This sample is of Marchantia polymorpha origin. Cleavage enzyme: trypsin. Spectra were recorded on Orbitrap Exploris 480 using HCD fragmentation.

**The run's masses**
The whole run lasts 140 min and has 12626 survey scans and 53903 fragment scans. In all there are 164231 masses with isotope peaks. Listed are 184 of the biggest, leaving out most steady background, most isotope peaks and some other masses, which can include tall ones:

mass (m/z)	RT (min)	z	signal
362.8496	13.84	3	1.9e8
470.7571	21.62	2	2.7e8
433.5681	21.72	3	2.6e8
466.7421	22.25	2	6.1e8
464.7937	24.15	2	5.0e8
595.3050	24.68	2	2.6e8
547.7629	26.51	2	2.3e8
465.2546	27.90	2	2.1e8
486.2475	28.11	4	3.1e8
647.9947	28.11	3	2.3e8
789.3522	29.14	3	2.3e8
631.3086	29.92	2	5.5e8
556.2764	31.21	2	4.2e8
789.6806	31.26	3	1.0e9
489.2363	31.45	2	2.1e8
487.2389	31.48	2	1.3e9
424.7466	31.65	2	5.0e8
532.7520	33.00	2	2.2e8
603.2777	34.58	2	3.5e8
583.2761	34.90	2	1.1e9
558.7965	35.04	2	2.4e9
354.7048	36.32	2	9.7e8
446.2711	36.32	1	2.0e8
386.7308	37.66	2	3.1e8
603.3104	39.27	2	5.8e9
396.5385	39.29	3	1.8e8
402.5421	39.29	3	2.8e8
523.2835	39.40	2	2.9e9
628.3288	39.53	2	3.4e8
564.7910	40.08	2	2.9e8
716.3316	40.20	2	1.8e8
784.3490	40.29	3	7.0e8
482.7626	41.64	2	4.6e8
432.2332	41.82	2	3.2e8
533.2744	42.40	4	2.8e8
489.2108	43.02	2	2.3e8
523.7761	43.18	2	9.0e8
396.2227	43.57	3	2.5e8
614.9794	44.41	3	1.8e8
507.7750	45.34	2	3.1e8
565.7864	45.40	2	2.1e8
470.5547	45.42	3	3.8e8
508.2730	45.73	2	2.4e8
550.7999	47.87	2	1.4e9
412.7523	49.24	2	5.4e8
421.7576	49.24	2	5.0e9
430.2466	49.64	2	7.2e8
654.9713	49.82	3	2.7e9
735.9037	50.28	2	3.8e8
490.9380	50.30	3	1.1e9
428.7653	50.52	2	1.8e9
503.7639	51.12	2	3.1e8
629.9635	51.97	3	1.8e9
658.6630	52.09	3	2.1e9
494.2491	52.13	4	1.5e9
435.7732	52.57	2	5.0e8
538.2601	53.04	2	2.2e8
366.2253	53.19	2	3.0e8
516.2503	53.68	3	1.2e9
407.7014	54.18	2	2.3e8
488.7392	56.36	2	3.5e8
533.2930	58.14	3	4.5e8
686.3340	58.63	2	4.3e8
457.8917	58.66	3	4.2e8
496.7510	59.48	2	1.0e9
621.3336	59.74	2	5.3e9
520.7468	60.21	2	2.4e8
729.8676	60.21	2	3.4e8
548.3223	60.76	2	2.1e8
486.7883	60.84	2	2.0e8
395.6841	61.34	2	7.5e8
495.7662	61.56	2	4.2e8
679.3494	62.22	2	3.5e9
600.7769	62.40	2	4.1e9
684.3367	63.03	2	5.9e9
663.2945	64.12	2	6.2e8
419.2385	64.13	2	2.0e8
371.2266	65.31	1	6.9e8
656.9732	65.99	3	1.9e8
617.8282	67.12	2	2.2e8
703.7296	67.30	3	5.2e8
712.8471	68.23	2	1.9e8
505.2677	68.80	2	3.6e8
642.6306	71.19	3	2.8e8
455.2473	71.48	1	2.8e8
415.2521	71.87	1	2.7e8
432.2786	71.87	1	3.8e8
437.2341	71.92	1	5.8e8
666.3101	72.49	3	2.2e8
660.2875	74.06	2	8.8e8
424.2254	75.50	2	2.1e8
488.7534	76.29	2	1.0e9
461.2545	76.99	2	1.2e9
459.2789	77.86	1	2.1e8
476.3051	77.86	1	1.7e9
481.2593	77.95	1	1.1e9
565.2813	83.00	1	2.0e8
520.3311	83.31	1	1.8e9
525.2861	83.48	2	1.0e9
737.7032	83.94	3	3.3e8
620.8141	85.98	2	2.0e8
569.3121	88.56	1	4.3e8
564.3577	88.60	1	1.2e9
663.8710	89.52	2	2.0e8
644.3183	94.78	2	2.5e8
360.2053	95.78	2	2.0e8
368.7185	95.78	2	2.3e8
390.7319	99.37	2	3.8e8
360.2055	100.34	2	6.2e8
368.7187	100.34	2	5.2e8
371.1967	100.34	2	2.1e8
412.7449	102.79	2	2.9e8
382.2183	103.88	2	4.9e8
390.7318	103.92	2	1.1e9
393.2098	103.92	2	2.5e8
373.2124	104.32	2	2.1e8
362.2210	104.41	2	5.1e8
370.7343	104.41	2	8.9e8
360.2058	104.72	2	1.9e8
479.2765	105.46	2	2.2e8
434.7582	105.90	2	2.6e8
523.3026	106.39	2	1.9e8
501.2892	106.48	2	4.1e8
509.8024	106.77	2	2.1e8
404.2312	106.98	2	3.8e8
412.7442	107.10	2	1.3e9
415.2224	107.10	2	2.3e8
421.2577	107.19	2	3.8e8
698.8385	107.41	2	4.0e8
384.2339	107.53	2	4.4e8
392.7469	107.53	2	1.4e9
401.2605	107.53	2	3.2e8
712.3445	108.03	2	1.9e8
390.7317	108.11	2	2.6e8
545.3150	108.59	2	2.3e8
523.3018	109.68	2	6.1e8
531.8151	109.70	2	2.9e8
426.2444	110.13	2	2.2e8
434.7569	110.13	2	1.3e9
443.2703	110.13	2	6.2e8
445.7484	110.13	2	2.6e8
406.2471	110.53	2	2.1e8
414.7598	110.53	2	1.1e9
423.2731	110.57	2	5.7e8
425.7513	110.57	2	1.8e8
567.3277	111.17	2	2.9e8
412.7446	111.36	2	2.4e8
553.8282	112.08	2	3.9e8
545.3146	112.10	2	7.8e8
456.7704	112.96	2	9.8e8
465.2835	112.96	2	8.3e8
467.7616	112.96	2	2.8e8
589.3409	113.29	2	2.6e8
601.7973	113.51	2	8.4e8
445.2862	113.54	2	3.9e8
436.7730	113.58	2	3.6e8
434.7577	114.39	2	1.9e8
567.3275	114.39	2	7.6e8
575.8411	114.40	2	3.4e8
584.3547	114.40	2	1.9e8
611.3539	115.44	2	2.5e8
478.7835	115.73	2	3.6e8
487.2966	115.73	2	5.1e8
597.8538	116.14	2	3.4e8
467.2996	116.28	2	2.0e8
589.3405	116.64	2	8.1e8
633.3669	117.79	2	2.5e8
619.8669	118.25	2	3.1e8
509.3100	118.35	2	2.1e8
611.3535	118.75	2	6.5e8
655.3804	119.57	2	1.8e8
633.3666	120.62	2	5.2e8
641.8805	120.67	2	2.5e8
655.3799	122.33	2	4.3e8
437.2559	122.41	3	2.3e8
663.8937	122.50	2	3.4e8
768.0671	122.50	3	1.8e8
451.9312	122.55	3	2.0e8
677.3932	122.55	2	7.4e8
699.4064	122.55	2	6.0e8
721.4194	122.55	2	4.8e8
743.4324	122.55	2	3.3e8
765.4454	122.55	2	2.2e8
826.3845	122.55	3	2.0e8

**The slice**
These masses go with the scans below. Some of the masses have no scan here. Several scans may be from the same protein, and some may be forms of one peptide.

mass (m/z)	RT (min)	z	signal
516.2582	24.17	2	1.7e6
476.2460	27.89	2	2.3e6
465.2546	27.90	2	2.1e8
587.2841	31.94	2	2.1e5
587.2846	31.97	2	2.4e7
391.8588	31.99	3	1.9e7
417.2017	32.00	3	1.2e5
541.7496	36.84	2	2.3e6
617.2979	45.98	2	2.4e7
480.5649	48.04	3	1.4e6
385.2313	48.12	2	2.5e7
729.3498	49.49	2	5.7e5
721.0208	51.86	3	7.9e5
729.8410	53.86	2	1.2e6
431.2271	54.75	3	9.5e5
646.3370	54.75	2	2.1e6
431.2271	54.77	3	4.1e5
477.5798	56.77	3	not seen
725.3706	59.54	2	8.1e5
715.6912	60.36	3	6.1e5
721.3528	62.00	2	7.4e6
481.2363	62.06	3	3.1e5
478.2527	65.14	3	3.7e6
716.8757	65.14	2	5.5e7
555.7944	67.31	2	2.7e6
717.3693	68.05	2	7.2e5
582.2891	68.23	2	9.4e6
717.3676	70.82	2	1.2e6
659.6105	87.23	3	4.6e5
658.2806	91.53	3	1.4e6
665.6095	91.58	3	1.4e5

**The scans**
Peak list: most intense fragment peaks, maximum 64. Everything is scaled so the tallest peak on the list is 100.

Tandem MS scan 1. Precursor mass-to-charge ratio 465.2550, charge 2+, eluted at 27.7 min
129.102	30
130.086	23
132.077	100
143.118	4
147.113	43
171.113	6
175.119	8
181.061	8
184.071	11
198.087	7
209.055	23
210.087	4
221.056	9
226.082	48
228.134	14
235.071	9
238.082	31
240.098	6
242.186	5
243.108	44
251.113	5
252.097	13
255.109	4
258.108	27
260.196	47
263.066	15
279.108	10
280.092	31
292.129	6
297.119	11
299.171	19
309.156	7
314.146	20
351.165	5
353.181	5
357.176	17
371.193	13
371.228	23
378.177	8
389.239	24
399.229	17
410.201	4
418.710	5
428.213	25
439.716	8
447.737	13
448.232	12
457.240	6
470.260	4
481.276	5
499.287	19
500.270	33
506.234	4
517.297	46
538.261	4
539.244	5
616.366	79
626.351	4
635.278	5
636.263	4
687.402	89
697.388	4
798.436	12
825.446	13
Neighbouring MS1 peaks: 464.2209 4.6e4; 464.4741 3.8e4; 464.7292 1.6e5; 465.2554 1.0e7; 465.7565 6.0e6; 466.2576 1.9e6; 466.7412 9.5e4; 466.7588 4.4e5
Peak assignments: 147.113: y_1, 260.196: y_2, 389.239: y_3, 517.297: y_4, 616.366: y_5, 687.402: y_6, 243.108: b_2, 314.146: b_3, 129.102: y_1-H2O, 130.086: y_1-NH3, 242.186: y_2-H2O, 371.228: y_3-H2O, 499.287: y_4-H2O, 500.270: y_4-NH3, 798.436: y_7-NH3, 399.229: y_7-H2O++, 226.082: b_2-NH3, 297.119: b_3-NH3, 143.118: AV-CO internal, 171.113: AV internal, 228.134: VQ internal, 240.098: QE-H2O internal, 258.108: QE internal, 299.171: QAV internal, 353.181: QEL-H2O internal, 357.176: VQE internal, 371.193: QEL internal, 428.213: AVQE internal, 470.260: VQEL internal
Shortlist:
* NQAVQELK: near certain
From: Uncharacterized protein (AXG93_399s1250, A0A176WL04)

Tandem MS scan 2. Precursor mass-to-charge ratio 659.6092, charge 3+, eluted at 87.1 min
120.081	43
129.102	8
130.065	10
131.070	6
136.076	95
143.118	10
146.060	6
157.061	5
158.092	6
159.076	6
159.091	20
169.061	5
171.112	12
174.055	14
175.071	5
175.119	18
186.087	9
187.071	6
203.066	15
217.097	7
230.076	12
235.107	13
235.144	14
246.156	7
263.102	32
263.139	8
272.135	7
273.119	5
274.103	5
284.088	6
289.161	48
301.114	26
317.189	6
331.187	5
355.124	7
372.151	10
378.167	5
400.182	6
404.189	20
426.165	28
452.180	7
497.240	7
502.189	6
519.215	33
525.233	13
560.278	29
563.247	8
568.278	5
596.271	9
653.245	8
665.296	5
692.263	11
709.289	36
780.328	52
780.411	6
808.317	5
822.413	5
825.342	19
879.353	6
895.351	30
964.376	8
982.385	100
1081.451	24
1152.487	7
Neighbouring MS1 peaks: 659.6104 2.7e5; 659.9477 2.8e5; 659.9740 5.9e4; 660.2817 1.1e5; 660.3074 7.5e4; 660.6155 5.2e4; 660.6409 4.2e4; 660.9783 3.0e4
Peak assignments: 175.119: y_1, 289.161: y_2, 404.189: y_3, 519.215: y_4, 709.289: y_5, 780.328: y_6, 895.351: y_7, 982.385: y_8, 1081.451: y_9, 1152.487: y_10, 263.102: b_2, 426.165: b_3, 525.233: b_4, 596.271: b_5, 825.342: b_7, 158.092: y_1-NH3, 272.135: y_2-NH3, 502.189: y_4-NH3, 692.263: y_5-NH3, 964.376: y_8-H2O, 808.317: b_7-NH3, 879.353: b_8-NH3, 235.107: a_2, 497.240: a_4, 568.278: a_5, 143.118: VA-CO internal, 159.076: DA-CO internal, 171.112: VA internal, 175.071: SD-CO internal, 186.087: AN internal, 187.071: DA internal, 203.066: SD internal, 230.076: ND internal, 235.144: YV-CO internal, 263.139: YV internal, 274.103: SDA internal, 301.114: AND internal, 372.151: ANDA internal, 378.167: DYV internal, 400.182: VAND internal, 120.081: Imm-F, 136.076: Imm-Y, 159.091: Imm-W
Shortlist:
* FDYVANDAVSDAW(kyn)DDNR: very likely
From: Uncharacterized protein (AXG93_399s1250, A0A176WL04)

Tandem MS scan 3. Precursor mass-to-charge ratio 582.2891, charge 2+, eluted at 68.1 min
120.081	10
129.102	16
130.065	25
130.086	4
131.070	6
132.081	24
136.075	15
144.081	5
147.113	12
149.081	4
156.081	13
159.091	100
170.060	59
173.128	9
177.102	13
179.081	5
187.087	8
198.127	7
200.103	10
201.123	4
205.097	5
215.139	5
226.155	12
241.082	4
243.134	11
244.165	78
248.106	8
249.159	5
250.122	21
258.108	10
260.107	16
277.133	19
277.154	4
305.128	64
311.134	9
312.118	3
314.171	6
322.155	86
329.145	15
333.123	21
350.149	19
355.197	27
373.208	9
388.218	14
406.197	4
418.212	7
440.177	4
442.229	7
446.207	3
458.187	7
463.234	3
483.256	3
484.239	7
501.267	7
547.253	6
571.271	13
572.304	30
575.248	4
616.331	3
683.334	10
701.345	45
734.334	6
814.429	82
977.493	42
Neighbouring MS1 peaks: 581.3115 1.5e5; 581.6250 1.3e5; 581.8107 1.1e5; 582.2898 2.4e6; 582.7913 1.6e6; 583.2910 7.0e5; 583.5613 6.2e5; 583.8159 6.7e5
Peak assignments: 147.113: y_1, 244.165: y_2, 373.208: y_3, 501.267: y_4, 572.304: y_5, 701.345: y_6, 814.429: y_7, 977.493: y_8, 350.149: b_2, 463.234: b_3, 129.102: y_1-H2O, 130.086: y_1-NH3, 226.155: y_2-H2O, 355.197: y_3-H2O, 483.256: y_4-H2O, 484.239: y_4-NH3, 683.334: y_6-H2O, 322.155: a_2, 200.103: AQ internal, 215.139: LE-CO internal, 243.134: LE internal, 249.159: YL-CO internal, 258.108: QE internal, 277.154: YL internal, 311.134: EAQ-H2O internal, 314.171: LEA internal, 329.145: EAQ internal, 406.197: YLE internal, 442.229: LEAQ internal, 458.187: EAQE internal, 136.075: Imm-Y, 159.091: Imm-W
Shortlist:
* WYLEAQEPK: near certain
From: Uncharacterized protein (AXG93_399s1250, A0A176WL04)

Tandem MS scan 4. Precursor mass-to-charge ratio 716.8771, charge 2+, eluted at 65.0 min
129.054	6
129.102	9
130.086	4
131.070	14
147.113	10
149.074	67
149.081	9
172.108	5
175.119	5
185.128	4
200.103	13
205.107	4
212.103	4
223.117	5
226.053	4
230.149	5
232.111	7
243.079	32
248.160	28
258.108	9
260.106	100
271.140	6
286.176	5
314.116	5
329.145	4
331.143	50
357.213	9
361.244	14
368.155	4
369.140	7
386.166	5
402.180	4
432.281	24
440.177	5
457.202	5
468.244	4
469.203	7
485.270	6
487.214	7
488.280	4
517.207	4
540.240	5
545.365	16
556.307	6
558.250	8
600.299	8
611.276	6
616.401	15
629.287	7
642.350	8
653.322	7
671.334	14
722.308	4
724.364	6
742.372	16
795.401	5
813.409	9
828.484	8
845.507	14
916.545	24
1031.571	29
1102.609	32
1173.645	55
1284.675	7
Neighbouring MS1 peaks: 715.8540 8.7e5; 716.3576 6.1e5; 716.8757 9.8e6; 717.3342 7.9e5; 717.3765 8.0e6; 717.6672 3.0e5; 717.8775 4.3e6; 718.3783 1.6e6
Peak assignments: 147.113: y_1, 248.160: y_2, 361.244: y_3, 432.281: y_4, 545.365: y_5, 616.401: y_6, 845.507: y_8, 916.545: y_9, 1031.571: y_10, 1102.609: y_11, 1173.645: y_12, 260.106: b_2, 331.143: b_3, 402.180: b_4, 517.207: b_5, 129.102: y_1-H2O, 130.086: y_1-NH3, 230.149: y_2-H2O, 828.484: y_8-NH3, 1284.675: y_13-NH3, 642.350: y_13-H2O++, 243.079: b_2-NH3, 314.116: b_3-NH3, 232.111: a_2, 172.108: QA-CO internal, 185.128: AL internal, 200.103: QA internal, 258.108: AAD internal, 271.140: QAA internal, 286.176: TAL internal, 329.145: AADA internal, 357.213: TALA internal, 386.166: QAAD internal
Shortlist:
* MQAADAQTALAITK: near certain
From: Uncharacterized protein (AXG93_399s1250, A0A176WL04)

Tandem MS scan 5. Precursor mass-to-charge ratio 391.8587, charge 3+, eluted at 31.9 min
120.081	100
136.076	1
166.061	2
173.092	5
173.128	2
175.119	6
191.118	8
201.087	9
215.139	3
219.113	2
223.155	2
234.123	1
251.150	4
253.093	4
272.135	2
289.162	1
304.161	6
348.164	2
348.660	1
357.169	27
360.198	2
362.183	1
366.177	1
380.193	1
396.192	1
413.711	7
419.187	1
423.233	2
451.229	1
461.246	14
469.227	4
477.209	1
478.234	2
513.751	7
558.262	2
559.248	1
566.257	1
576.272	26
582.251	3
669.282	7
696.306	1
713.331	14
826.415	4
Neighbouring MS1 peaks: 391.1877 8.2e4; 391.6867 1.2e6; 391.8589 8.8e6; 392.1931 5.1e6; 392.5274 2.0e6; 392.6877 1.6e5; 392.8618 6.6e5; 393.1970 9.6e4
Peak assignments: 175.119: y_1, 289.162: y_2, 360.198: y_3, 576.272: y_5, 826.415: y_7, 413.711: y_7++, 478.234: y_8++, 513.751: y_9++, 219.113: b_2, 713.331: b_6, 357.169: b_6++, 272.135: y_2-NH3, 558.262: y_5-H2O, 559.248: y_5-NH3, 696.306: y_6-NH3, 348.660: y_6-NH3++, 469.227: y_8-H2O++, 348.164: b_6-H2O++, 191.118: a_2, 173.092: TA internal, 201.087: AE internal, 223.155: LH-CO internal, 251.150: LH internal, 253.093: HD internal, 362.183: ELH-H2O internal, 366.177: LHD internal, 380.193: ELH internal, 451.229: AELH internal, 120.081: Imm-F
Shortlist:
* FAELHDTANR: near certain
From: Uncharacterized protein (AXG93_399s1250, A0A176WL04)

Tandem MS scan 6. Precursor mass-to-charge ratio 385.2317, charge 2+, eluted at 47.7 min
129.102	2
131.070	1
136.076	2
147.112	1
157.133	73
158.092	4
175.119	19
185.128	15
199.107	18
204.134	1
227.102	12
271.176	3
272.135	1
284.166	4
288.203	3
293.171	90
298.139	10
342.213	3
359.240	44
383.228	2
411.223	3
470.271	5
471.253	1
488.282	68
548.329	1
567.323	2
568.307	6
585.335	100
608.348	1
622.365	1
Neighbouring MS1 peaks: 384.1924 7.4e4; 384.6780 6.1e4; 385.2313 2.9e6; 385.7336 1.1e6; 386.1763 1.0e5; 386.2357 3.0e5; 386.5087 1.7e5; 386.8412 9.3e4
Peak assignments: 175.119: y_1, 288.203: y_2, 359.240: y_3, 488.282: y_4, 585.335: y_5, 293.171: y_5++, 185.128: b_2, 411.223: b_4, 158.092: y_1-NH3, 271.176: y_2-NH3, 342.213: y_3-NH3, 470.271: y_4-H2O, 471.253: y_4-NH3, 567.323: y_5-H2O, 568.307: y_5-NH3, 284.166: y_5-H2O++, 157.133: a_2, 383.228: a_4, 199.107: PE-CO internal, 227.102: PE internal, 298.139: PEA internal
Shortlist:
* ALPEALR: near certain
From: Uncharacterized protein (AXG93_399s1250, A0A176WL04)

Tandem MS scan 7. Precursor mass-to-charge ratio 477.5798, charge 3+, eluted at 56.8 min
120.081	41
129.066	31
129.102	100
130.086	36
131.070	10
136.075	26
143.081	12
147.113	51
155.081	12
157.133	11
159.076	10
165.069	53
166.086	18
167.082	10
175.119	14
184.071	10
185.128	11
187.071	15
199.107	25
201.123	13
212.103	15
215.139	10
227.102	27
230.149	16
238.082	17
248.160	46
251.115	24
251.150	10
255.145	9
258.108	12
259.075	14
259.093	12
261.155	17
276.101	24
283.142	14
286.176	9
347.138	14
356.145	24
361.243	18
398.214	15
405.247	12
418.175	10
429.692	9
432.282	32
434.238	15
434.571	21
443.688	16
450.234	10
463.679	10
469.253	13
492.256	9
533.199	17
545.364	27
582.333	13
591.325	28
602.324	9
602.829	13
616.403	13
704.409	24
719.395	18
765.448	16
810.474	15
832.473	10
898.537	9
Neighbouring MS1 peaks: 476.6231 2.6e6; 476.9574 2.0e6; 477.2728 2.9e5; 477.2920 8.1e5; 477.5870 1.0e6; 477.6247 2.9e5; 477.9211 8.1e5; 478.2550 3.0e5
Compared with scan 4, this peptide measures about 2.02 Da lighter. The peaks in common include scan 4's y_1, y_2, y_3, y_4, y_5 and y_6.
Peak assignments: 147.113: y_1, 248.160: y_2, 361.243: y_3, 432.282: y_4, 545.364: y_5, 616.403: y_6, 898.537: y_9, 276.101: b_2, 347.138: b_3, 418.175: b_4, 533.199: b_5, 129.102: y_1-H2O, 130.086: y_1-NH3, 230.149: y_2-H2O, 810.474: y_8-NH3, 405.247: y_8-H2O++, 212.103: b_2-CH4SO, 259.075: b_2-NH3, 283.142: b_3-CH4SO, 258.108: AAD internal, 286.176: AIT internal
Shortlist:
* M(ox)QAADAQT(-h2o)ALAITK: very likely
From: Uncharacterized protein (AXG93_399s1250, A0A176WL04)

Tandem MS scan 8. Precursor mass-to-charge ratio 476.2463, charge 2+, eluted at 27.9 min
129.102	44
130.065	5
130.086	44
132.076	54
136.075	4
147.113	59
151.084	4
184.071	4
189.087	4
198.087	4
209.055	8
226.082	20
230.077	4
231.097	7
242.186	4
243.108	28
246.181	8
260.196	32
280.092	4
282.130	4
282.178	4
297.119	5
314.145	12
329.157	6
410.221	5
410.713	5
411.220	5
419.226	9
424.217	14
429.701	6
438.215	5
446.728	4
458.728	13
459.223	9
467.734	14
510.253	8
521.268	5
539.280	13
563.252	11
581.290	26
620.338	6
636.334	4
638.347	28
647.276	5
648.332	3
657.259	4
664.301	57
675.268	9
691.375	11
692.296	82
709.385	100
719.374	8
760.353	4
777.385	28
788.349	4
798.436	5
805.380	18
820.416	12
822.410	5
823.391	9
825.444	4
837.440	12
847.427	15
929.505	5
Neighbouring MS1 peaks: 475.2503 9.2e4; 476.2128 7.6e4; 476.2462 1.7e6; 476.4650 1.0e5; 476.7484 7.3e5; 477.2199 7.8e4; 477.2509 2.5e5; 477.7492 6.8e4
Relative to scan 1, the neutral mass is about 21.98 Da heavier. Recurring here: scan 1's b_2, b_3, y_1 and y_2. Moved by the same mass: that scan's y_3 to 411.220, y_4 to 539.280, y_5 to 638.347, y_6 to 709.385.
Peak assignments: 147.113: y_1, 260.196: y_2, 411.220: y_3, 539.280: y_4, 638.347: y_5, 709.385: y_6, 837.440: y_7, 419.226: y_7++, 243.108: b_2, 314.145: b_3, 692.296: b_6, 805.380: b_7, 129.102: y_1-H2O, 130.086: y_1-NH3, 242.186: y_2-H2O, 521.268: y_4-H2O, 620.338: y_5-H2O, 691.375: y_6-H2O, 820.416: y_7-NH3, 410.221: y_7-H2O++, 410.713: y_7-NH3++, 226.082: b_2-NH3, 297.119: b_3-NH3, 675.268: b_6-NH3, 788.349: b_7-NH3, 664.301: a_6, 777.385: a_7, 467.734: parent-NH3++, 280.092: QE(na) internal
Shortlist:
* NQAVQELK, carrying a sodium ion in place of a proton (+21.982 Da) at an undetermined site: very likely
From: Uncharacterized protein (AXG93_399s1250, A0A176WL04)

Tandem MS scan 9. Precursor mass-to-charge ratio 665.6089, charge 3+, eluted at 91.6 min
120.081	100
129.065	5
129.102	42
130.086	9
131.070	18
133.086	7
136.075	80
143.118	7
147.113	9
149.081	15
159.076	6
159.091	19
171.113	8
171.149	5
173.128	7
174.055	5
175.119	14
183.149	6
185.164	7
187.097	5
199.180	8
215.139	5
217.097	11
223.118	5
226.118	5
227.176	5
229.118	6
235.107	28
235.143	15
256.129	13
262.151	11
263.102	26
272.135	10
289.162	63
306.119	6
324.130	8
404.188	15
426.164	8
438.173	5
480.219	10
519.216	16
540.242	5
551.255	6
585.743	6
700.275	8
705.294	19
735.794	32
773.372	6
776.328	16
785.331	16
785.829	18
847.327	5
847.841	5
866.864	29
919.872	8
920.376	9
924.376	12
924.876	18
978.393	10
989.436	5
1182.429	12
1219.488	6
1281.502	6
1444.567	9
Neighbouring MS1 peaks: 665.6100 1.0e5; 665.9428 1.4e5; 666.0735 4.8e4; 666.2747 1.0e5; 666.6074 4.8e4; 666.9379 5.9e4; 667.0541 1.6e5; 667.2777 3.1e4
Relative to scan 2, the neutral mass is about 18.00 Da heavier. Recurring here: scan 2's b_2, b_3, y_1, y_2, y_3 and y_4.
Peak assignments: 175.119: y_1, 289.162: y_2, 404.188: y_3, 519.216: y_4, 705.294: y_5, 776.328: y_6, 978.393: y_8, 700.275: y_12++, 735.794: y_13++, 785.331: y_14++, 866.864: y_15++, 924.376: y_16++, 263.102: b_2, 426.164: b_3, 847.327: b_7, 1219.488: b_11, 272.135: y_2-NH3, 235.107: a_2, 143.118: VA-CO internal, 171.113: VA internal, 120.081: Imm-F, 136.075: Imm-Y, 159.091: Imm-W, 785.829: y_14++ 13C, 924.876: y_16++ 13C
Shortlist:
* FDYVANDAVSDAWDDNR with a sodium ion in place of a proton (+21.982 Da) (unlocalised): very likely
From: Uncharacterized protein (AXG93_399s1250, A0A176WL04)

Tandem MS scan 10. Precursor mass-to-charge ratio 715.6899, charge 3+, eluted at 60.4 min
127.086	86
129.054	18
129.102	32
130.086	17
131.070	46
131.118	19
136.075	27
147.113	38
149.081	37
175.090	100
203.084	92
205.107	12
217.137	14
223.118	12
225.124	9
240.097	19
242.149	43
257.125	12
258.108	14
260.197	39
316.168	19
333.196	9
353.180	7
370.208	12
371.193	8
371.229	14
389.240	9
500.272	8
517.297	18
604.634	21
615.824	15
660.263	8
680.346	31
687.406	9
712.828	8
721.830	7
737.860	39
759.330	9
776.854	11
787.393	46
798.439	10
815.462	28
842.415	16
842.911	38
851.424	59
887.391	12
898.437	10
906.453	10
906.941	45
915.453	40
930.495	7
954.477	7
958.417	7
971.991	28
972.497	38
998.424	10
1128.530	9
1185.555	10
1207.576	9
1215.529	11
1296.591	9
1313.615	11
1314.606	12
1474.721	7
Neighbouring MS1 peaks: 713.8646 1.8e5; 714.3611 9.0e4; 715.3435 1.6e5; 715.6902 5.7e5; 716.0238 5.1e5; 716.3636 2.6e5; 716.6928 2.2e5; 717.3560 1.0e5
Compared with scan 1, the neutral mass is about 1215.55 Da heavier. Recurring here: scan 1's y_1, y_2, y_3, y_4 and y_6.
Peak assignments: 147.113: y_1, 260.197: y_2, 389.240: y_3, 517.297: y_4, 687.406: y_6, 815.462: y_7, 930.495: y_8, 615.824: y_11++, 680.346: y_12++, 1474.721: y_13, 737.860: y_13++, 787.393: y_14++, 851.424: y_15++, 915.453: y_16++, 971.991: y_17++, 203.084: b_2, 316.168: b_3, 129.102: y_1-H2O, 130.086: y_1-NH3, 371.229: y_3-H2O, 500.272: y_4-NH3, 798.439: y_7-NH3, 842.415: y_15-H2O++, 842.911: y_15-NH3++, 906.453: y_16-H2O++, 906.941: y_16-NH3++, 175.090: a_2, 240.097: QE-H2O internal, 242.149: LQ internal, 257.125: QQ internal, 258.108: QE internal, 353.180: QEL-H2O internal, 370.208: LQQ internal, 371.193: QEL internal, 972.497: y_17++ 13C
Shortlist:
* AMLQQVDEGSRN(deam)QAVQELK: very likely
From: Uncharacterized protein (AXG93_399s1250, A0A176WL04)

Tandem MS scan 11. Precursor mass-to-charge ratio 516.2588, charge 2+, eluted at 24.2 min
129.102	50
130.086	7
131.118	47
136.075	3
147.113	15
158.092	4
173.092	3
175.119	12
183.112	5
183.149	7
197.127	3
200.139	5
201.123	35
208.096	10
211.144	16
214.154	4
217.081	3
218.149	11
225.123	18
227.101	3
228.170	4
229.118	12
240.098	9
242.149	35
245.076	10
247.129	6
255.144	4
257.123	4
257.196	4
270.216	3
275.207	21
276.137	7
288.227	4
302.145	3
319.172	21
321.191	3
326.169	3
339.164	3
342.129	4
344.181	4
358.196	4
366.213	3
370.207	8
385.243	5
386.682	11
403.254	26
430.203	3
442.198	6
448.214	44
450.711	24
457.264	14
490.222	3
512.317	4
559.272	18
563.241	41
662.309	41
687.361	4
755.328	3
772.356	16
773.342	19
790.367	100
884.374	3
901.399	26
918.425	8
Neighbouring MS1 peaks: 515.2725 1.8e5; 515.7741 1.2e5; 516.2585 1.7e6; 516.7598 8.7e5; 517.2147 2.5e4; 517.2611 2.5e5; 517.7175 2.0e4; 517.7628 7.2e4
Peak assignments: 175.119: y_1, 319.172: y_3, 448.214: y_4, 563.241: y_5, 662.309: y_6, 790.367: y_7, 918.425: y_8, 242.149: b_2, 370.207: b_3, 158.092: y_1-NH3, 302.145: y_3-NH3, 430.203: y_4-H2O, 772.356: y_7-H2O, 773.342: y_7-NH3, 386.682: y_7-H2O++, 901.399: y_8-NH3, 450.711: y_8-H2O++, 225.123: b_2-NH3, 214.154: a_2, 217.081: DE-CO internal, 245.076: DE internal, 257.123: QQ internal
Shortlist:
* LQQVDEGSR: near certain
From: Uncharacterized protein (AXG93_399s1250, A0A176WL04)

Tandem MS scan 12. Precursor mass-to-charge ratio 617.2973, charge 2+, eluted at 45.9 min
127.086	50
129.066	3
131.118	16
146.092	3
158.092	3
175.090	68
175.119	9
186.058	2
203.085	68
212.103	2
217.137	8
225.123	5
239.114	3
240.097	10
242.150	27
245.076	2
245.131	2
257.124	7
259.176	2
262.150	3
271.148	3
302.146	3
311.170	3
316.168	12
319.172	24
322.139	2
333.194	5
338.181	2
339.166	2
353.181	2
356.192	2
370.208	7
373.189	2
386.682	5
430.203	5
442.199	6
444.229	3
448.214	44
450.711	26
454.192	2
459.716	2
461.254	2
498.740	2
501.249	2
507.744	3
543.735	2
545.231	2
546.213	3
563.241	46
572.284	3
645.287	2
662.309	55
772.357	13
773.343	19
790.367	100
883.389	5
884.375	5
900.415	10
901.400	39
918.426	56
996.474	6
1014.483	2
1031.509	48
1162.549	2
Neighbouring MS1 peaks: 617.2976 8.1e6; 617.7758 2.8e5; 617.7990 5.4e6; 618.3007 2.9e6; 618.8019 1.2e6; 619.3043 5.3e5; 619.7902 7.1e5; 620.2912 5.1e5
Relative to scan 11, this peptide measures about 202.08 Da heavier. Shared peaks include scan 11's y_1, y_3, y_4, y_5, y_6, y_7 and y_8. Moved by the same mass: that scan's b_2 to 444.229 (b_4 here), b_3 to 572.284 (b_5 here).
Peak assignments: 175.119: y_1, 262.150: y_2, 319.172: y_3, 448.214: y_4, 563.241: y_5, 662.309: y_6, 790.367: y_7, 918.426: y_8, 459.716: y_8++, 1031.509: y_9, 1162.549: y_10, 203.085: b_2, 316.168: b_3, 444.229: b_4, 572.284: b_5, 158.092: y_1-NH3, 302.146: y_3-NH3, 430.203: y_4-H2O, 545.231: y_5-H2O, 546.213: y_5-NH3, 645.287: y_6-NH3, 772.357: y_7-H2O, 773.343: y_7-NH3, 386.682: y_7-H2O++, 900.415: y_8-H2O, 901.400: y_8-NH3, 450.711: y_8-H2O++, 1014.483: y_9-NH3, 507.744: y_9-NH3++, 175.090: a_2, 217.137: ML-CO internal, 242.150: LQ internal, 245.076: DE internal, 245.131: ML internal, 257.124: QQ internal, 356.192: QQV internal, 370.208: LQQ internal, 373.189: MLQ internal, 501.249: MLQQ internal
Shortlist:
* AMLQQVDEGSR: near certain
From: Uncharacterized protein (AXG93_399s1250, A0A176WL04)

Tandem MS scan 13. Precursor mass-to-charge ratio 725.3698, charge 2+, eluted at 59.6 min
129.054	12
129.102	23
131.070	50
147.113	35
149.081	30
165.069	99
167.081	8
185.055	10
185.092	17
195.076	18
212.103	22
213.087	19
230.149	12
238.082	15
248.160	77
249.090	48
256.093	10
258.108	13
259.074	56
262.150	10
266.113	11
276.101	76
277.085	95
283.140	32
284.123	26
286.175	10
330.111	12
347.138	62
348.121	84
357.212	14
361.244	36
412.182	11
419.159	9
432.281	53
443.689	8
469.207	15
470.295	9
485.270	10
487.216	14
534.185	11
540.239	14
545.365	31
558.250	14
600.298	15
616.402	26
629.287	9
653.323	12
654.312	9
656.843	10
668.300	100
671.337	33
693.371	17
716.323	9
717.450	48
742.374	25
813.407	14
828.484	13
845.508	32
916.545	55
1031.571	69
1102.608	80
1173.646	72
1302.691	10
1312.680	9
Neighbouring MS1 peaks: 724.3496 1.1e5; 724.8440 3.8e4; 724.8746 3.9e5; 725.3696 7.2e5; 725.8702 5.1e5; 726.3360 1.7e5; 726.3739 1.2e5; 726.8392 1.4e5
Against scan 4, this peptide measures about 16.99 Da heavier. Recurring here: scan 4's y_4, y_5, y_6, y_8, y_9, y_10, y_11 and y_12. Shifted by that mass: that scan's b_2 to 277.085, b_3 to 348.121, b_4 to 419.159, b_5 to 534.185.
Peak assignments: 147.113: y_1, 248.160: y_2, 361.244: y_3, 432.281: y_4, 545.365: y_5, 616.402: y_6, 717.450: y_7, 845.508: y_8, 916.545: y_9, 1031.571: y_10, 1102.608: y_11, 1173.646: y_12, 1302.691: y_13, 277.085: b_2, 348.121: b_3, 419.159: b_4, 534.185: b_5, 129.102: y_1-H2O, 230.149: y_2-H2O, 828.484: y_8-NH3, 213.087: b_2-CH4SO, 259.074: b_2-H2O, 284.123: b_3-CH4SO, 330.111: b_3-H2O, 249.090: a_2, 693.371: parent-CH4SO++, 258.108: AAD internal, 286.175: TAL internal, 357.212: TALA internal
Shortlist:
* M(ox)Q(deam)AADAQTALAITK: likely
* M(ox)QAADAQTALAITK isolated at M+1: long shot
The 1 Da shift has two readings: isotope or deamidation.
From: Uncharacterized protein (AXG93_399s1250, A0A176WL04)

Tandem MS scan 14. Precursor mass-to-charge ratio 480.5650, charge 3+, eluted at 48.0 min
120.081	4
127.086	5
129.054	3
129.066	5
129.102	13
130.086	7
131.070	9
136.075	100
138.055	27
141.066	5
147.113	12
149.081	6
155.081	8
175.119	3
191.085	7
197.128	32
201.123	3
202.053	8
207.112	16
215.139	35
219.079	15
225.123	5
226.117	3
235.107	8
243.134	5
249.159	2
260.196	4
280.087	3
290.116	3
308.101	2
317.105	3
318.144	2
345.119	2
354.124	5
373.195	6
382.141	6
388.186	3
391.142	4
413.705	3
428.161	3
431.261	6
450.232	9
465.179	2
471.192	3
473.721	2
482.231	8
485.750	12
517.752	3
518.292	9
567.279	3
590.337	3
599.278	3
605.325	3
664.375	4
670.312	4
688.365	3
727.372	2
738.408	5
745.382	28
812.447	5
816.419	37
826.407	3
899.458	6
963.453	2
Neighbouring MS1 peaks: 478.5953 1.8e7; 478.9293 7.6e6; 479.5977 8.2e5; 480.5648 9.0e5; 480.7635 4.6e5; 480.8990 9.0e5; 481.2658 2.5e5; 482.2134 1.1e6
Peak assignments: 147.113: y_1, 260.196: y_2, 431.261: y_4, 518.292: y_5, 605.325: y_6, 688.365: y_7, 745.382: y_8, 373.195: y_8++, 816.419: y_9, 963.453: y_10, 482.231: y_10++, 517.752: y_11++, 599.278: y_12++, 243.134: b_2, 129.102: y_1-H2O, 130.086: y_1-NH3, 727.372: y_8-H2O, 899.458: y_10-CH4SO, 450.232: y_10-CH4SO++, 473.721: y_10-NH3++, 485.750: y_11-CH4SO++, 567.279: y_12-CH4SO++, 225.123: b_2-H2O, 388.186: b_3-H2O, 215.139: a_2, 129.066: AG internal, 141.066: GT(-h2o) internal, 191.085: AM(ox)-CO internal, 207.112: YA-CO internal, 219.079: AM(ox) internal, 235.107: YA internal, 290.116: AM(ox)A internal, 382.141: YAM(ox) internal, 136.075: Imm-Y
Shortlist:
* ELYAM(ox)AGT(-h2o)SSGNLK: very likely
From: Uncharacterized protein (AXG93_399s1250, A0A176WL04)

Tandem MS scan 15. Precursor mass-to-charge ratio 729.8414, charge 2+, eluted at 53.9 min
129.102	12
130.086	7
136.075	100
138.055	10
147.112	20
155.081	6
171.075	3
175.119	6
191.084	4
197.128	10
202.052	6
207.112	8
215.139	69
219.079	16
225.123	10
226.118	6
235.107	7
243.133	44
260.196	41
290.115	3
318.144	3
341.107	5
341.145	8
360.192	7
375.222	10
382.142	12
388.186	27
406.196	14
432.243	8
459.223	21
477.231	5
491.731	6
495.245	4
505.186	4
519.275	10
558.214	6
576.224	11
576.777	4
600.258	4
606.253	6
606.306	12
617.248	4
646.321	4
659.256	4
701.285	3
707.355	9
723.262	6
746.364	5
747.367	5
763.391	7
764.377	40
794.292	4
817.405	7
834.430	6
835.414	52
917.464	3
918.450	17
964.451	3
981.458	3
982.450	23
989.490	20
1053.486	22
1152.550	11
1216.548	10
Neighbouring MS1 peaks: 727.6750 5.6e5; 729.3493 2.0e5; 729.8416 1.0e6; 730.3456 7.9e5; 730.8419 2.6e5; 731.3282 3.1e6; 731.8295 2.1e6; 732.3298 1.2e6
Relative to scan 14, this peptide measures about 19.00 Da heavier. Recurring here: scan 14's b_2, y_1 and y_2. Moved by the same mass, divided by the ion's charge: scan 14's y_7 to 707.355, y_8 to 764.377, y_9 to 835.414, y_10 to 982.450, y_10++ to 491.731.
Peak assignments: 147.112: y_1, 260.196: y_2, 375.222: y_3, 432.243: y_4, 519.275: y_5, 606.306: y_6, 707.355: y_7, 764.377: y_8, 835.414: y_9, 982.450: y_10, 491.731: y_10++, 1053.486: y_11, 1216.548: y_12, 243.133: b_2, 406.196: b_3, 477.231: b_4, 129.102: y_1-H2O, 130.086: y_1-NH3, 746.364: y_8-H2O, 817.405: y_9-H2O, 918.450: y_10-CH4SO, 989.490: y_11-CH4SO, 1152.550: y_12-CH4SO, 225.123: b_2-H2O, 388.186: b_3-H2O, 459.223: b_4-H2O, 606.253: b_5-H2O, 215.139: a_2, 191.084: AM(ox)-CO internal, 207.112: YA-CO internal, 219.079: AM(ox) internal, 235.107: YA internal, 290.115: AM(ox)A internal, 382.142: YAM(ox) internal, 136.075: Imm-Y
Shortlist:
* ELYAM(ox)AGTSSGN(deam)LK: near certain
From: Uncharacterized protein (AXG93_399s1250, A0A176WL04)

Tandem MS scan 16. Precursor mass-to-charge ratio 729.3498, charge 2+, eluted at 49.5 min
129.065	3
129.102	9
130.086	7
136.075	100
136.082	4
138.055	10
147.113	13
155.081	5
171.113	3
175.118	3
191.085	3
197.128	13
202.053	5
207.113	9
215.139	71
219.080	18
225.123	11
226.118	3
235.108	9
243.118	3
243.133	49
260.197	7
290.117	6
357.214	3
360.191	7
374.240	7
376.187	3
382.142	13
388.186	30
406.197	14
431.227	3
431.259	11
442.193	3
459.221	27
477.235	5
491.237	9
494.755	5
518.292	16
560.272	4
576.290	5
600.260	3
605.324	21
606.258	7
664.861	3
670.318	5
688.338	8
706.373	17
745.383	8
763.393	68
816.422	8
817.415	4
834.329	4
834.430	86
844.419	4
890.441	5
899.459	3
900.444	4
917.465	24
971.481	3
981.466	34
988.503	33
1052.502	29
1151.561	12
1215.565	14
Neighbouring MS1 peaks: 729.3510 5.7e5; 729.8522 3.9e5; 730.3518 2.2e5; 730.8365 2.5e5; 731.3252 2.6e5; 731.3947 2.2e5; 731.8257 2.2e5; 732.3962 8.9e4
Relative to scan 15, this peptide measures about 0.98 Da lighter. Recurring here: that scan's b_2, b_3, b_4, y_1 and y_2. Shifted by that mass: that scan's y_3 to 374.240, y_4 to 431.259, y_5 to 518.292, y_6 to 605.324, y_7 to 706.373.
Peak assignments: 147.113: y_1, 260.197: y_2, 374.240: y_3, 431.259: y_4, 518.292: y_5, 605.324: y_6, 706.373: y_7, 763.393: y_8, 834.430: y_9, 981.466: y_10, 491.237: y_10++, 1052.502: y_11, 1215.565: y_12, 243.133: b_2, 406.197: b_3, 477.235: b_4, 129.102: y_1-H2O, 130.086: y_1-NH3, 357.214: y_3-NH3, 745.383: y_8-H2O, 816.422: y_9-H2O, 917.465: y_10-CH4SO, 988.503: y_11-CH4SO, 1151.561: y_12-CH4SO, 225.123: b_2-H2O, 388.186: b_3-H2O, 459.221: b_4-H2O, 560.272: b_5-CH4SO, 606.258: b_5-H2O, 215.139: a_2, 129.065: AG internal, 191.085: AM(ox)-CO internal, 207.113: YA-CO internal, 219.080: AM(ox) internal, 235.108: YA internal, 290.117: AM(ox)A internal, 382.142: YAM(ox) internal, 136.075: Imm-Y
Shortlist:
* ELYAM(ox)AGTSSGNLK: near certain
From: Uncharacterized protein (AXG93_399s1250, A0A176WL04)

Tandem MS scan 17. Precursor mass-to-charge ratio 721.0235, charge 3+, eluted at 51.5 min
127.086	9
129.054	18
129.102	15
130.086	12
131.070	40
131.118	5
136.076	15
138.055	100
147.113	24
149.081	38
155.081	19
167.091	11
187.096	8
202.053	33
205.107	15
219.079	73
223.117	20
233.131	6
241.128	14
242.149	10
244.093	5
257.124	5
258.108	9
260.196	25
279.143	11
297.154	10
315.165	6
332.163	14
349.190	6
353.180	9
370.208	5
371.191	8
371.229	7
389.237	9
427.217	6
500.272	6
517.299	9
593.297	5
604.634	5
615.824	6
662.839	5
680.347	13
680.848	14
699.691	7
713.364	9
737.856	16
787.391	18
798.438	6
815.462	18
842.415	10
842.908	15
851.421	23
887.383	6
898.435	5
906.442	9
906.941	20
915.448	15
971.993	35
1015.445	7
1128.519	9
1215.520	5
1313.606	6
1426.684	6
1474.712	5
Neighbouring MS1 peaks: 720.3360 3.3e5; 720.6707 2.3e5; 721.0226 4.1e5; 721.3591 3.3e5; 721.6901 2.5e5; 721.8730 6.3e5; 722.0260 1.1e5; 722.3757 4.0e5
Compared with scan 10, this peptide measures about 16.00 Da heavier. Recurring here: scan 10's y_11++, y_12++, y_13, y_13++, y_14++, y_15++, y_16++ and y_17++. Shifted by that mass: that scan's b_2 to 219.079, b_3 to 332.163.
Peak assignments: 147.113: y_1, 260.196: y_2, 389.237: y_3, 517.299: y_4, 815.462: y_7, 615.824: y_11++, 680.347: y_12++, 1474.712: y_13, 737.856: y_13++, 787.391: y_14++, 851.421: y_15++, 915.448: y_16++, 971.993: y_17++, 219.079: b_2, 332.163: b_3, 129.102: y_1-H2O, 130.086: y_1-NH3, 371.229: y_3-H2O, 500.272: y_4-NH3, 798.438: y_7-NH3, 842.415: y_15-H2O++, 842.908: y_15-NH3++, 906.442: y_16-H2O++, 906.941: y_16-NH3++, 155.081: b_2-CH4SO, 699.691: parent-CH4SO+++, 242.149: LQ internal, 244.093: N(deam)Q internal, 257.124: QQ internal, 258.108: QE internal, 353.180: QEL-H2O internal, 370.208: LQQ internal, 371.191: QEL internal, 680.848: y_12++ 13C
Shortlist:
* AM(ox)LQQVDEGSRN(deam)QAVQELK: very likely
From: Uncharacterized protein (AXG93_399s1250, A0A176WL04)

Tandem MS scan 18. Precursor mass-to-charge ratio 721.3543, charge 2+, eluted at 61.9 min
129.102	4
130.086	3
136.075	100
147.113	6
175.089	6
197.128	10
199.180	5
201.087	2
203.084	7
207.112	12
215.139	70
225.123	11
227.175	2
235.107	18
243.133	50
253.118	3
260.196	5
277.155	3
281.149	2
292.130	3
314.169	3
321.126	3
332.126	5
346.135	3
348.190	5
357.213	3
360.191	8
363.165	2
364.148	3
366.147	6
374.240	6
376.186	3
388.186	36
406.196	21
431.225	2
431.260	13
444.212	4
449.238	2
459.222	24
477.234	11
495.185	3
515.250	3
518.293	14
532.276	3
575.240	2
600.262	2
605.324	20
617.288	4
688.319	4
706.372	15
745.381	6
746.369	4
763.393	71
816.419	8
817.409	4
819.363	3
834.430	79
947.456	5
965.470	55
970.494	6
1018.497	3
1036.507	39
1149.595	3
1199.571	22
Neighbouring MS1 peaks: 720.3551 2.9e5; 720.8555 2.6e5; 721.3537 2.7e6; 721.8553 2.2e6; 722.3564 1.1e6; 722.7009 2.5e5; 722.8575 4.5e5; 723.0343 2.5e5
Compared with scan 16, the neutral mass is about 15.99 Da lighter. The peaks in common include that scan's y_2, y_3, y_4, y_5, y_6, y_7, y_8 and y_9. Shifted by that mass: that scan's y_10 to 965.470, y_11 to 1036.507, y_12 to 1199.571.
Peak assignments: 147.113: y_1, 260.196: y_2, 374.240: y_3, 431.260: y_4, 518.293: y_5, 605.324: y_6, 706.372: y_7, 763.393: y_8, 834.430: y_9, 965.470: y_10, 1036.507: y_11, 1199.571: y_12, 243.133: b_2, 406.196: b_3, 477.234: b_4, 129.102: y_1-H2O, 130.086: y_1-NH3, 357.213: y_3-NH3, 745.381: y_8-H2O, 746.369: y_8-NH3, 816.419: y_9-H2O, 817.409: y_9-NH3, 947.456: y_10-H2O, 1018.497: y_11-H2O, 225.123: b_2-H2O, 388.186: b_3-H2O, 459.222: b_4-H2O, 819.363: b_8-H2O, 215.139: a_2, 449.238: a_4, 175.089: AM-CO internal, 203.084: AM internal, 207.112: YA-CO internal, 235.107: YA internal, 277.155: LY internal, 346.135: SSGN internal, 348.190: LYA internal, 366.147: YAM internal, 136.075: Imm-Y
Shortlist:
* ELYAMAGTSSGNLK: near certain
From: Uncharacterized protein (AXG93_399s1250, A0A176WL04)

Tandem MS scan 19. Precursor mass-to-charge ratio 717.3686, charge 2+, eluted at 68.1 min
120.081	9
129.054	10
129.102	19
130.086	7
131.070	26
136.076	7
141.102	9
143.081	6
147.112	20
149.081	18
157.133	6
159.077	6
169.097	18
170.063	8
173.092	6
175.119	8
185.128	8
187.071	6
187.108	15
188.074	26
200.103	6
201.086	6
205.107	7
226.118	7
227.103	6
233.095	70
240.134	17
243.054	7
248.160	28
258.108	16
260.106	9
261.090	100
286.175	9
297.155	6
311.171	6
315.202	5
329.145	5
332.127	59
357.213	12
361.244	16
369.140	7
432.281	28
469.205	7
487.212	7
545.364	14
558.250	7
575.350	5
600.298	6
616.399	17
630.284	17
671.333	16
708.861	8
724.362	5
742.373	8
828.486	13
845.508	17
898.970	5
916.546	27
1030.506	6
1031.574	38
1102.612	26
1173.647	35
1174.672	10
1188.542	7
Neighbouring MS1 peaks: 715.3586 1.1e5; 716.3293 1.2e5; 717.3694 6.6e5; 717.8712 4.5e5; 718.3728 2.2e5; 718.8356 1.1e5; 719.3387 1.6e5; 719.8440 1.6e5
Relative to scan 4, the neutral mass is about 0.98 Da heavier. The peaks in common include scan 4's y_4, y_5, y_6, y_8, y_9, y_10, y_11 and y_12. Moved by the same mass: scan 4's b_2 to 261.090, b_3 to 332.127.
Peak assignments: 147.112: y_1, 248.160: y_2, 361.244: y_3, 432.281: y_4, 545.364: y_5, 616.399: y_6, 845.508: y_8, 916.546: y_9, 1031.574: y_10, 1102.612: y_11, 1173.647: y_12, 261.090: b_2, 332.127: b_3, 129.102: y_1-H2O, 130.086: y_1-NH3, 828.486: y_8-NH3, 233.095: a_2, 708.861: parent-NH3++, 143.081: AA internal, 157.133: AL-CO internal, 159.077: AD-CO internal, 173.092: TA internal, 185.128: AL internal, 187.071: AD internal, 200.103: AQ internal, 201.086: Q(deam)A internal, 258.108: AAD internal, 286.175: TAL internal, 329.145: AADA internal, 357.213: TALA internal
Shortlist:
* MQ(deam)AADAQTALAITK: very likely
From: Uncharacterized protein (AXG93_399s1250, A0A176WL04)

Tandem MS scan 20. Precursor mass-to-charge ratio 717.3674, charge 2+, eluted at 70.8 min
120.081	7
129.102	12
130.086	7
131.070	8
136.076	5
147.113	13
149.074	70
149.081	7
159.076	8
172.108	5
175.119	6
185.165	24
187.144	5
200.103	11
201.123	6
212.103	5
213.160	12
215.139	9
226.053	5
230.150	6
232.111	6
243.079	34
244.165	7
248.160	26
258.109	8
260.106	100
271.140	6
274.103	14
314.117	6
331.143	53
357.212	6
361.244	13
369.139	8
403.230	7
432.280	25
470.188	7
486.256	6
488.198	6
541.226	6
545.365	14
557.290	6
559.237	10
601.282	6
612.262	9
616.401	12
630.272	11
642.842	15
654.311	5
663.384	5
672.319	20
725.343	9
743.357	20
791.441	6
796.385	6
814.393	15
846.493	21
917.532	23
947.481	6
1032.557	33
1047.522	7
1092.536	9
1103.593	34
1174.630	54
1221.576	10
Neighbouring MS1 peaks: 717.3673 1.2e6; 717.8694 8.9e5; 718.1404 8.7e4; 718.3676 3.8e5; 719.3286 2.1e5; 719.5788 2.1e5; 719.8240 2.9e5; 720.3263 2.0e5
The same precursor as scan 19, but 3 min later. A modification may sit on another residue here, which would move the fragments between the two sites. Shared peaks include that scan's y_1, y_2, y_3, y_4, y_5 and y_6.
Peak assignments: 147.113: y_1, 248.160: y_2, 361.244: y_3, 432.280: y_4, 545.365: y_5, 616.401: y_6, 846.493: y_8, 917.532: y_9, 1032.557: y_10, 1103.593: y_11, 1174.630: y_12, 260.106: b_2, 331.143: b_3, 129.102: y_1-H2O, 130.086: y_1-NH3, 230.150: y_2-H2O, 642.842: y_13-H2O++, 243.079: b_2-NH3, 314.117: b_3-NH3, 232.111: a_2, 172.108: QA-CO internal, 187.144: IT-CO internal, 200.103: QA internal, 215.139: IT internal, 258.109: AAD internal, 271.140: QAA internal, 357.212: TALA internal
Shortlist:
* MQAADAQ(deam)TALAITK: near certain
From: Uncharacterized protein (AXG93_399s1250, A0A176WL04)

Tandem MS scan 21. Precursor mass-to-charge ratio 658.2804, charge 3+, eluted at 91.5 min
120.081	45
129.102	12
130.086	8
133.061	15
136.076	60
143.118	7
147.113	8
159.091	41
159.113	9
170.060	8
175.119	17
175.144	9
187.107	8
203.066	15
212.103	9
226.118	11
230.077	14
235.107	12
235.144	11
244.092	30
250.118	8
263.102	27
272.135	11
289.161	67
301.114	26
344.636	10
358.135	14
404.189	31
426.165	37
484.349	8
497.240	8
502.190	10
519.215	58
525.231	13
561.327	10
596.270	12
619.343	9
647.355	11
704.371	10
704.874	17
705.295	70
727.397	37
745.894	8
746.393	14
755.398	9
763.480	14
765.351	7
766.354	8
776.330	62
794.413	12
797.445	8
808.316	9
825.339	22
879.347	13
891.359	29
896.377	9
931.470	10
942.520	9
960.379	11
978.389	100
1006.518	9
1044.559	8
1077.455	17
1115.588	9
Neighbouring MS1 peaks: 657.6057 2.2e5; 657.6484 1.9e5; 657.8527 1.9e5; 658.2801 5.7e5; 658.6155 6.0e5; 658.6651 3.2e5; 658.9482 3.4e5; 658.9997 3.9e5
Against scan 2, the neutral mass is about 3.99 Da lighter. Recurring here: that scan's b_3, b_4, b_5, b_7, y_1, y_2, y_3 and y_4. Shifted by that mass: that scan's y_5 to 705.295, y_6 to 776.330, y_7 to 891.359, y_8 to 978.389, y_9 to 1077.455.
Peak assignments: 175.119: y_1, 289.161: y_2, 404.189: y_3, 519.215: y_4, 705.295: y_5, 776.330: y_6, 891.359: y_7, 978.389: y_8, 1077.455: y_9, 263.102: b_2, 426.165: b_3, 525.231: b_4, 596.270: b_5, 825.339: b_7, 896.377: b_8, 272.135: y_2-NH3, 502.190: y_4-NH3, 344.636: y_5-NH3++, 960.379: y_8-H2O, 808.316: b_7-NH3, 879.347: b_8-NH3, 235.107: a_2, 497.240: a_4, 159.113: VS-CO internal, 187.107: VS internal, 203.066: SD internal, 230.077: ND internal, 301.114: AND internal, 120.081: Imm-F, 136.076: Imm-Y, 159.091: Imm-W
Shortlist:
* FDYVANDAVSDAWDDNR: near certain
From: Uncharacterized protein (AXG93_399s1250, A0A176WL04)

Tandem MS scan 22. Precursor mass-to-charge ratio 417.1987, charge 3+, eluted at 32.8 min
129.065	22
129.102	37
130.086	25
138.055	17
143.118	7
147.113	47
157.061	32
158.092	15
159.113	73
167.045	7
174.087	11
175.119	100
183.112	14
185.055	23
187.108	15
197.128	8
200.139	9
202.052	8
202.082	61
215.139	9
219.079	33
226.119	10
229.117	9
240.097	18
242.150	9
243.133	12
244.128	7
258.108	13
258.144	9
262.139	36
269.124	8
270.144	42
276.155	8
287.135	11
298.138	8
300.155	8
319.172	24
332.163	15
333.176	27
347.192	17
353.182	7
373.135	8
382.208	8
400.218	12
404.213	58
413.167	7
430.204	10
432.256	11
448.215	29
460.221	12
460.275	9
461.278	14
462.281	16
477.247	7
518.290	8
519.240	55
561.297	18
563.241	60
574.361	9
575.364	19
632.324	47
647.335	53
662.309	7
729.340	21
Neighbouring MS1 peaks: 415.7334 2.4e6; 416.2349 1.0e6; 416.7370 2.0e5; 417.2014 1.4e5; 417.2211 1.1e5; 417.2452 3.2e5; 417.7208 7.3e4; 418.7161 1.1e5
Compared with scan 12, this peptide measures about 15.99 Da heavier. The peaks in common include scan 12's y_1, y_3, y_4, y_5 and y_6. Moved by the same mass: that scan's b_2 to 219.079, b_3 to 332.163, b_4 to 460.221.
Peak assignments: 175.119: y_1, 319.172: y_3, 448.215: y_4, 563.241: y_5, 662.309: y_6, 219.079: b_2, 332.163: b_3, 460.221: b_4, 158.092: y_1-NH3, 430.204: y_4-H2O
Shortlist:
* AM(ox)LQQVDEGSR: near certain
From: Uncharacterized protein (AXG93_399s1250, A0A176WL04)

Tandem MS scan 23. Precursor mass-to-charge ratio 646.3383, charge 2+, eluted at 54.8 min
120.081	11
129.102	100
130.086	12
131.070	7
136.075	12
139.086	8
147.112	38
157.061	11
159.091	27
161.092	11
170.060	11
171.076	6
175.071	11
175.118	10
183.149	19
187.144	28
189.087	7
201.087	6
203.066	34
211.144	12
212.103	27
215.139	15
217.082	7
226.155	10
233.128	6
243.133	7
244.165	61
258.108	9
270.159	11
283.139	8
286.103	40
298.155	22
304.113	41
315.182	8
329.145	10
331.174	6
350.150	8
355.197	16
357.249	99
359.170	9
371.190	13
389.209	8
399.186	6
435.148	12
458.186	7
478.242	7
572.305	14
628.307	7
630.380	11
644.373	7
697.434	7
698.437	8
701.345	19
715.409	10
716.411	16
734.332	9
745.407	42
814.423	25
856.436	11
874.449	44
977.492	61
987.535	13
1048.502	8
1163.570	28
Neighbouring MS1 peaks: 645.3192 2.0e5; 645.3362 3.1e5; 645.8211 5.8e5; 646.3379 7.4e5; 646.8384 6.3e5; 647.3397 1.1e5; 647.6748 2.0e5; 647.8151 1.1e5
Relative to scan 3, this peptide measures about 128.10 Da heavier. Recurring here: scan 3's y_1, y_2, y_5, y_6, y_7 and y_8. Moved by the same mass: scan 3's b_2 to 478.242 (b_3 here).
Peak assignments: 147.112: y_1, 244.165: y_2, 572.305: y_5, 701.345: y_6, 814.423: y_7, 977.492: y_8, 1163.570: y_9, 315.182: b_2, 478.242: b_3, 1048.502: b_8, 129.102: y_1-H2O, 130.086: y_1-NH3, 226.155: y_2-H2O, 355.197: y_3-H2O, 298.155: b_2-NH3, 329.145: EAQ internal, 458.186: EAQE internal, 136.075: Imm-Y, 159.091: Imm-W
Shortlist:
* KWYLEAQEPK: near certain
From: Uncharacterized protein (AXG93_399s1250, A0A176WL04)

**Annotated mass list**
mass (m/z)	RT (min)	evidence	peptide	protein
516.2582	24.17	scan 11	LQQVDEGSR	Uncharacterized protein (A0A176WL04)
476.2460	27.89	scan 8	NQAVQELK with a sodium ion in place of a proton (+21.982 Da) (unlocalised)	Uncharacterized protein (A0A176WL04)
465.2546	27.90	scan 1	NQAVQELK	Uncharacterized protein (A0A176WL04)
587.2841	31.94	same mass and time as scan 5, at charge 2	FAELHDTANR	Uncharacterized protein (A0A176WL04)
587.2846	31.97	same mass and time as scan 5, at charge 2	FAELHDTANR	Uncharacterized protein (A0A176WL04)
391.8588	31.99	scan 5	FAELHDTANR	Uncharacterized protein (A0A176WL04)
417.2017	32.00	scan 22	AM(ox)LQQVDEGSR	Uncharacterized protein (A0A176WL04)
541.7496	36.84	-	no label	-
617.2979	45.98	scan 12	AMLQQVDEGSR	Uncharacterized protein (A0A176WL04)
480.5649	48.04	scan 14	ELYAM(ox)AGT(-h2o)SSGNLK	Uncharacterized protein (A0A176WL04)
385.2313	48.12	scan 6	ALPEALR	Uncharacterized protein (A0A176WL04)
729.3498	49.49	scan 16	ELYAM(ox)AGTSSGNLK	Uncharacterized protein (A0A176WL04)
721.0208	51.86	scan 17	AM(ox)LQQVDEGSRN(deam)QAVQELK	Uncharacterized protein (A0A176WL04)
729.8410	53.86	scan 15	ELYAM(ox)AGTSSGN(deam)LK	Uncharacterized protein (A0A176WL04)
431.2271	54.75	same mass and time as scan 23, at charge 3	KWYLEAQEPK	Uncharacterized protein (A0A176WL04)
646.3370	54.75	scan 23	KWYLEAQEPK	Uncharacterized protein (A0A176WL04)
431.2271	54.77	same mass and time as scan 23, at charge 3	KWYLEAQEPK	Uncharacterized protein (A0A176WL04)
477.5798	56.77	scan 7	M(ox)QAADAQT(-h2o)ALAITK	Uncharacterized protein (A0A176WL04)
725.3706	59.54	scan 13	M(ox)Q(deam)AADAQTALAITK (uncertain)	Uncharacterized protein (A0A176WL04)
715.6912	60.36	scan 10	AMLQQVDEGSRN(deam)QAVQELK	Uncharacterized protein (A0A176WL04)
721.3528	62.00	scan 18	ELYAMAGTSSGNLK	Uncharacterized protein (A0A176WL04)
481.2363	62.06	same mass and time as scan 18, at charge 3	ELYAMAGTSSGNLK	Uncharacterized protein (A0A176WL04)
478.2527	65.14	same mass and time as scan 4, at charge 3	MQAADAQTALAITK	Uncharacterized protein (A0A176WL04)
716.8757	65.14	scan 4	MQAADAQTALAITK	Uncharacterized protein (A0A176WL04)
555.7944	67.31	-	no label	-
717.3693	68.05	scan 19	MQ(deam)AADAQTALAITK	Uncharacterized protein (A0A176WL04)
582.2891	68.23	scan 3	WYLEAQEPK	Uncharacterized protein (A0A176WL04)
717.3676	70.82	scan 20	MQAADAQ(deam)TALAITK	Uncharacterized protein (A0A176WL04)
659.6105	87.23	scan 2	FDYVANDAVSDAW(kyn)DDNR	Uncharacterized protein (A0A176WL04)
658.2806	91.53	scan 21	FDYVANDAVSDAWDDNR	Uncharacterized protein (A0A176WL04)
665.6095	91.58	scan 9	FDYVANDAVSDAWDDNR and a sodium ion in place of a proton (+21.982 Da), position not fixed by the fragments	Uncharacterized protein (A0A176WL04)

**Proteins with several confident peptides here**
- Scans 1, 2, 3, 4, 5, 6, 7, 8, 9, 10, 11, 12, 13, 14, 15, 16, 17, 18, 19, 20, 21, 22 and 23: 11 peptides of Uncharacterized protein (AXG93_399s1250, A0A176WL04). These scans cover residues 2046-2059, 2079-2088, 2144-2170 and 2197-2236 of its 2243 residues.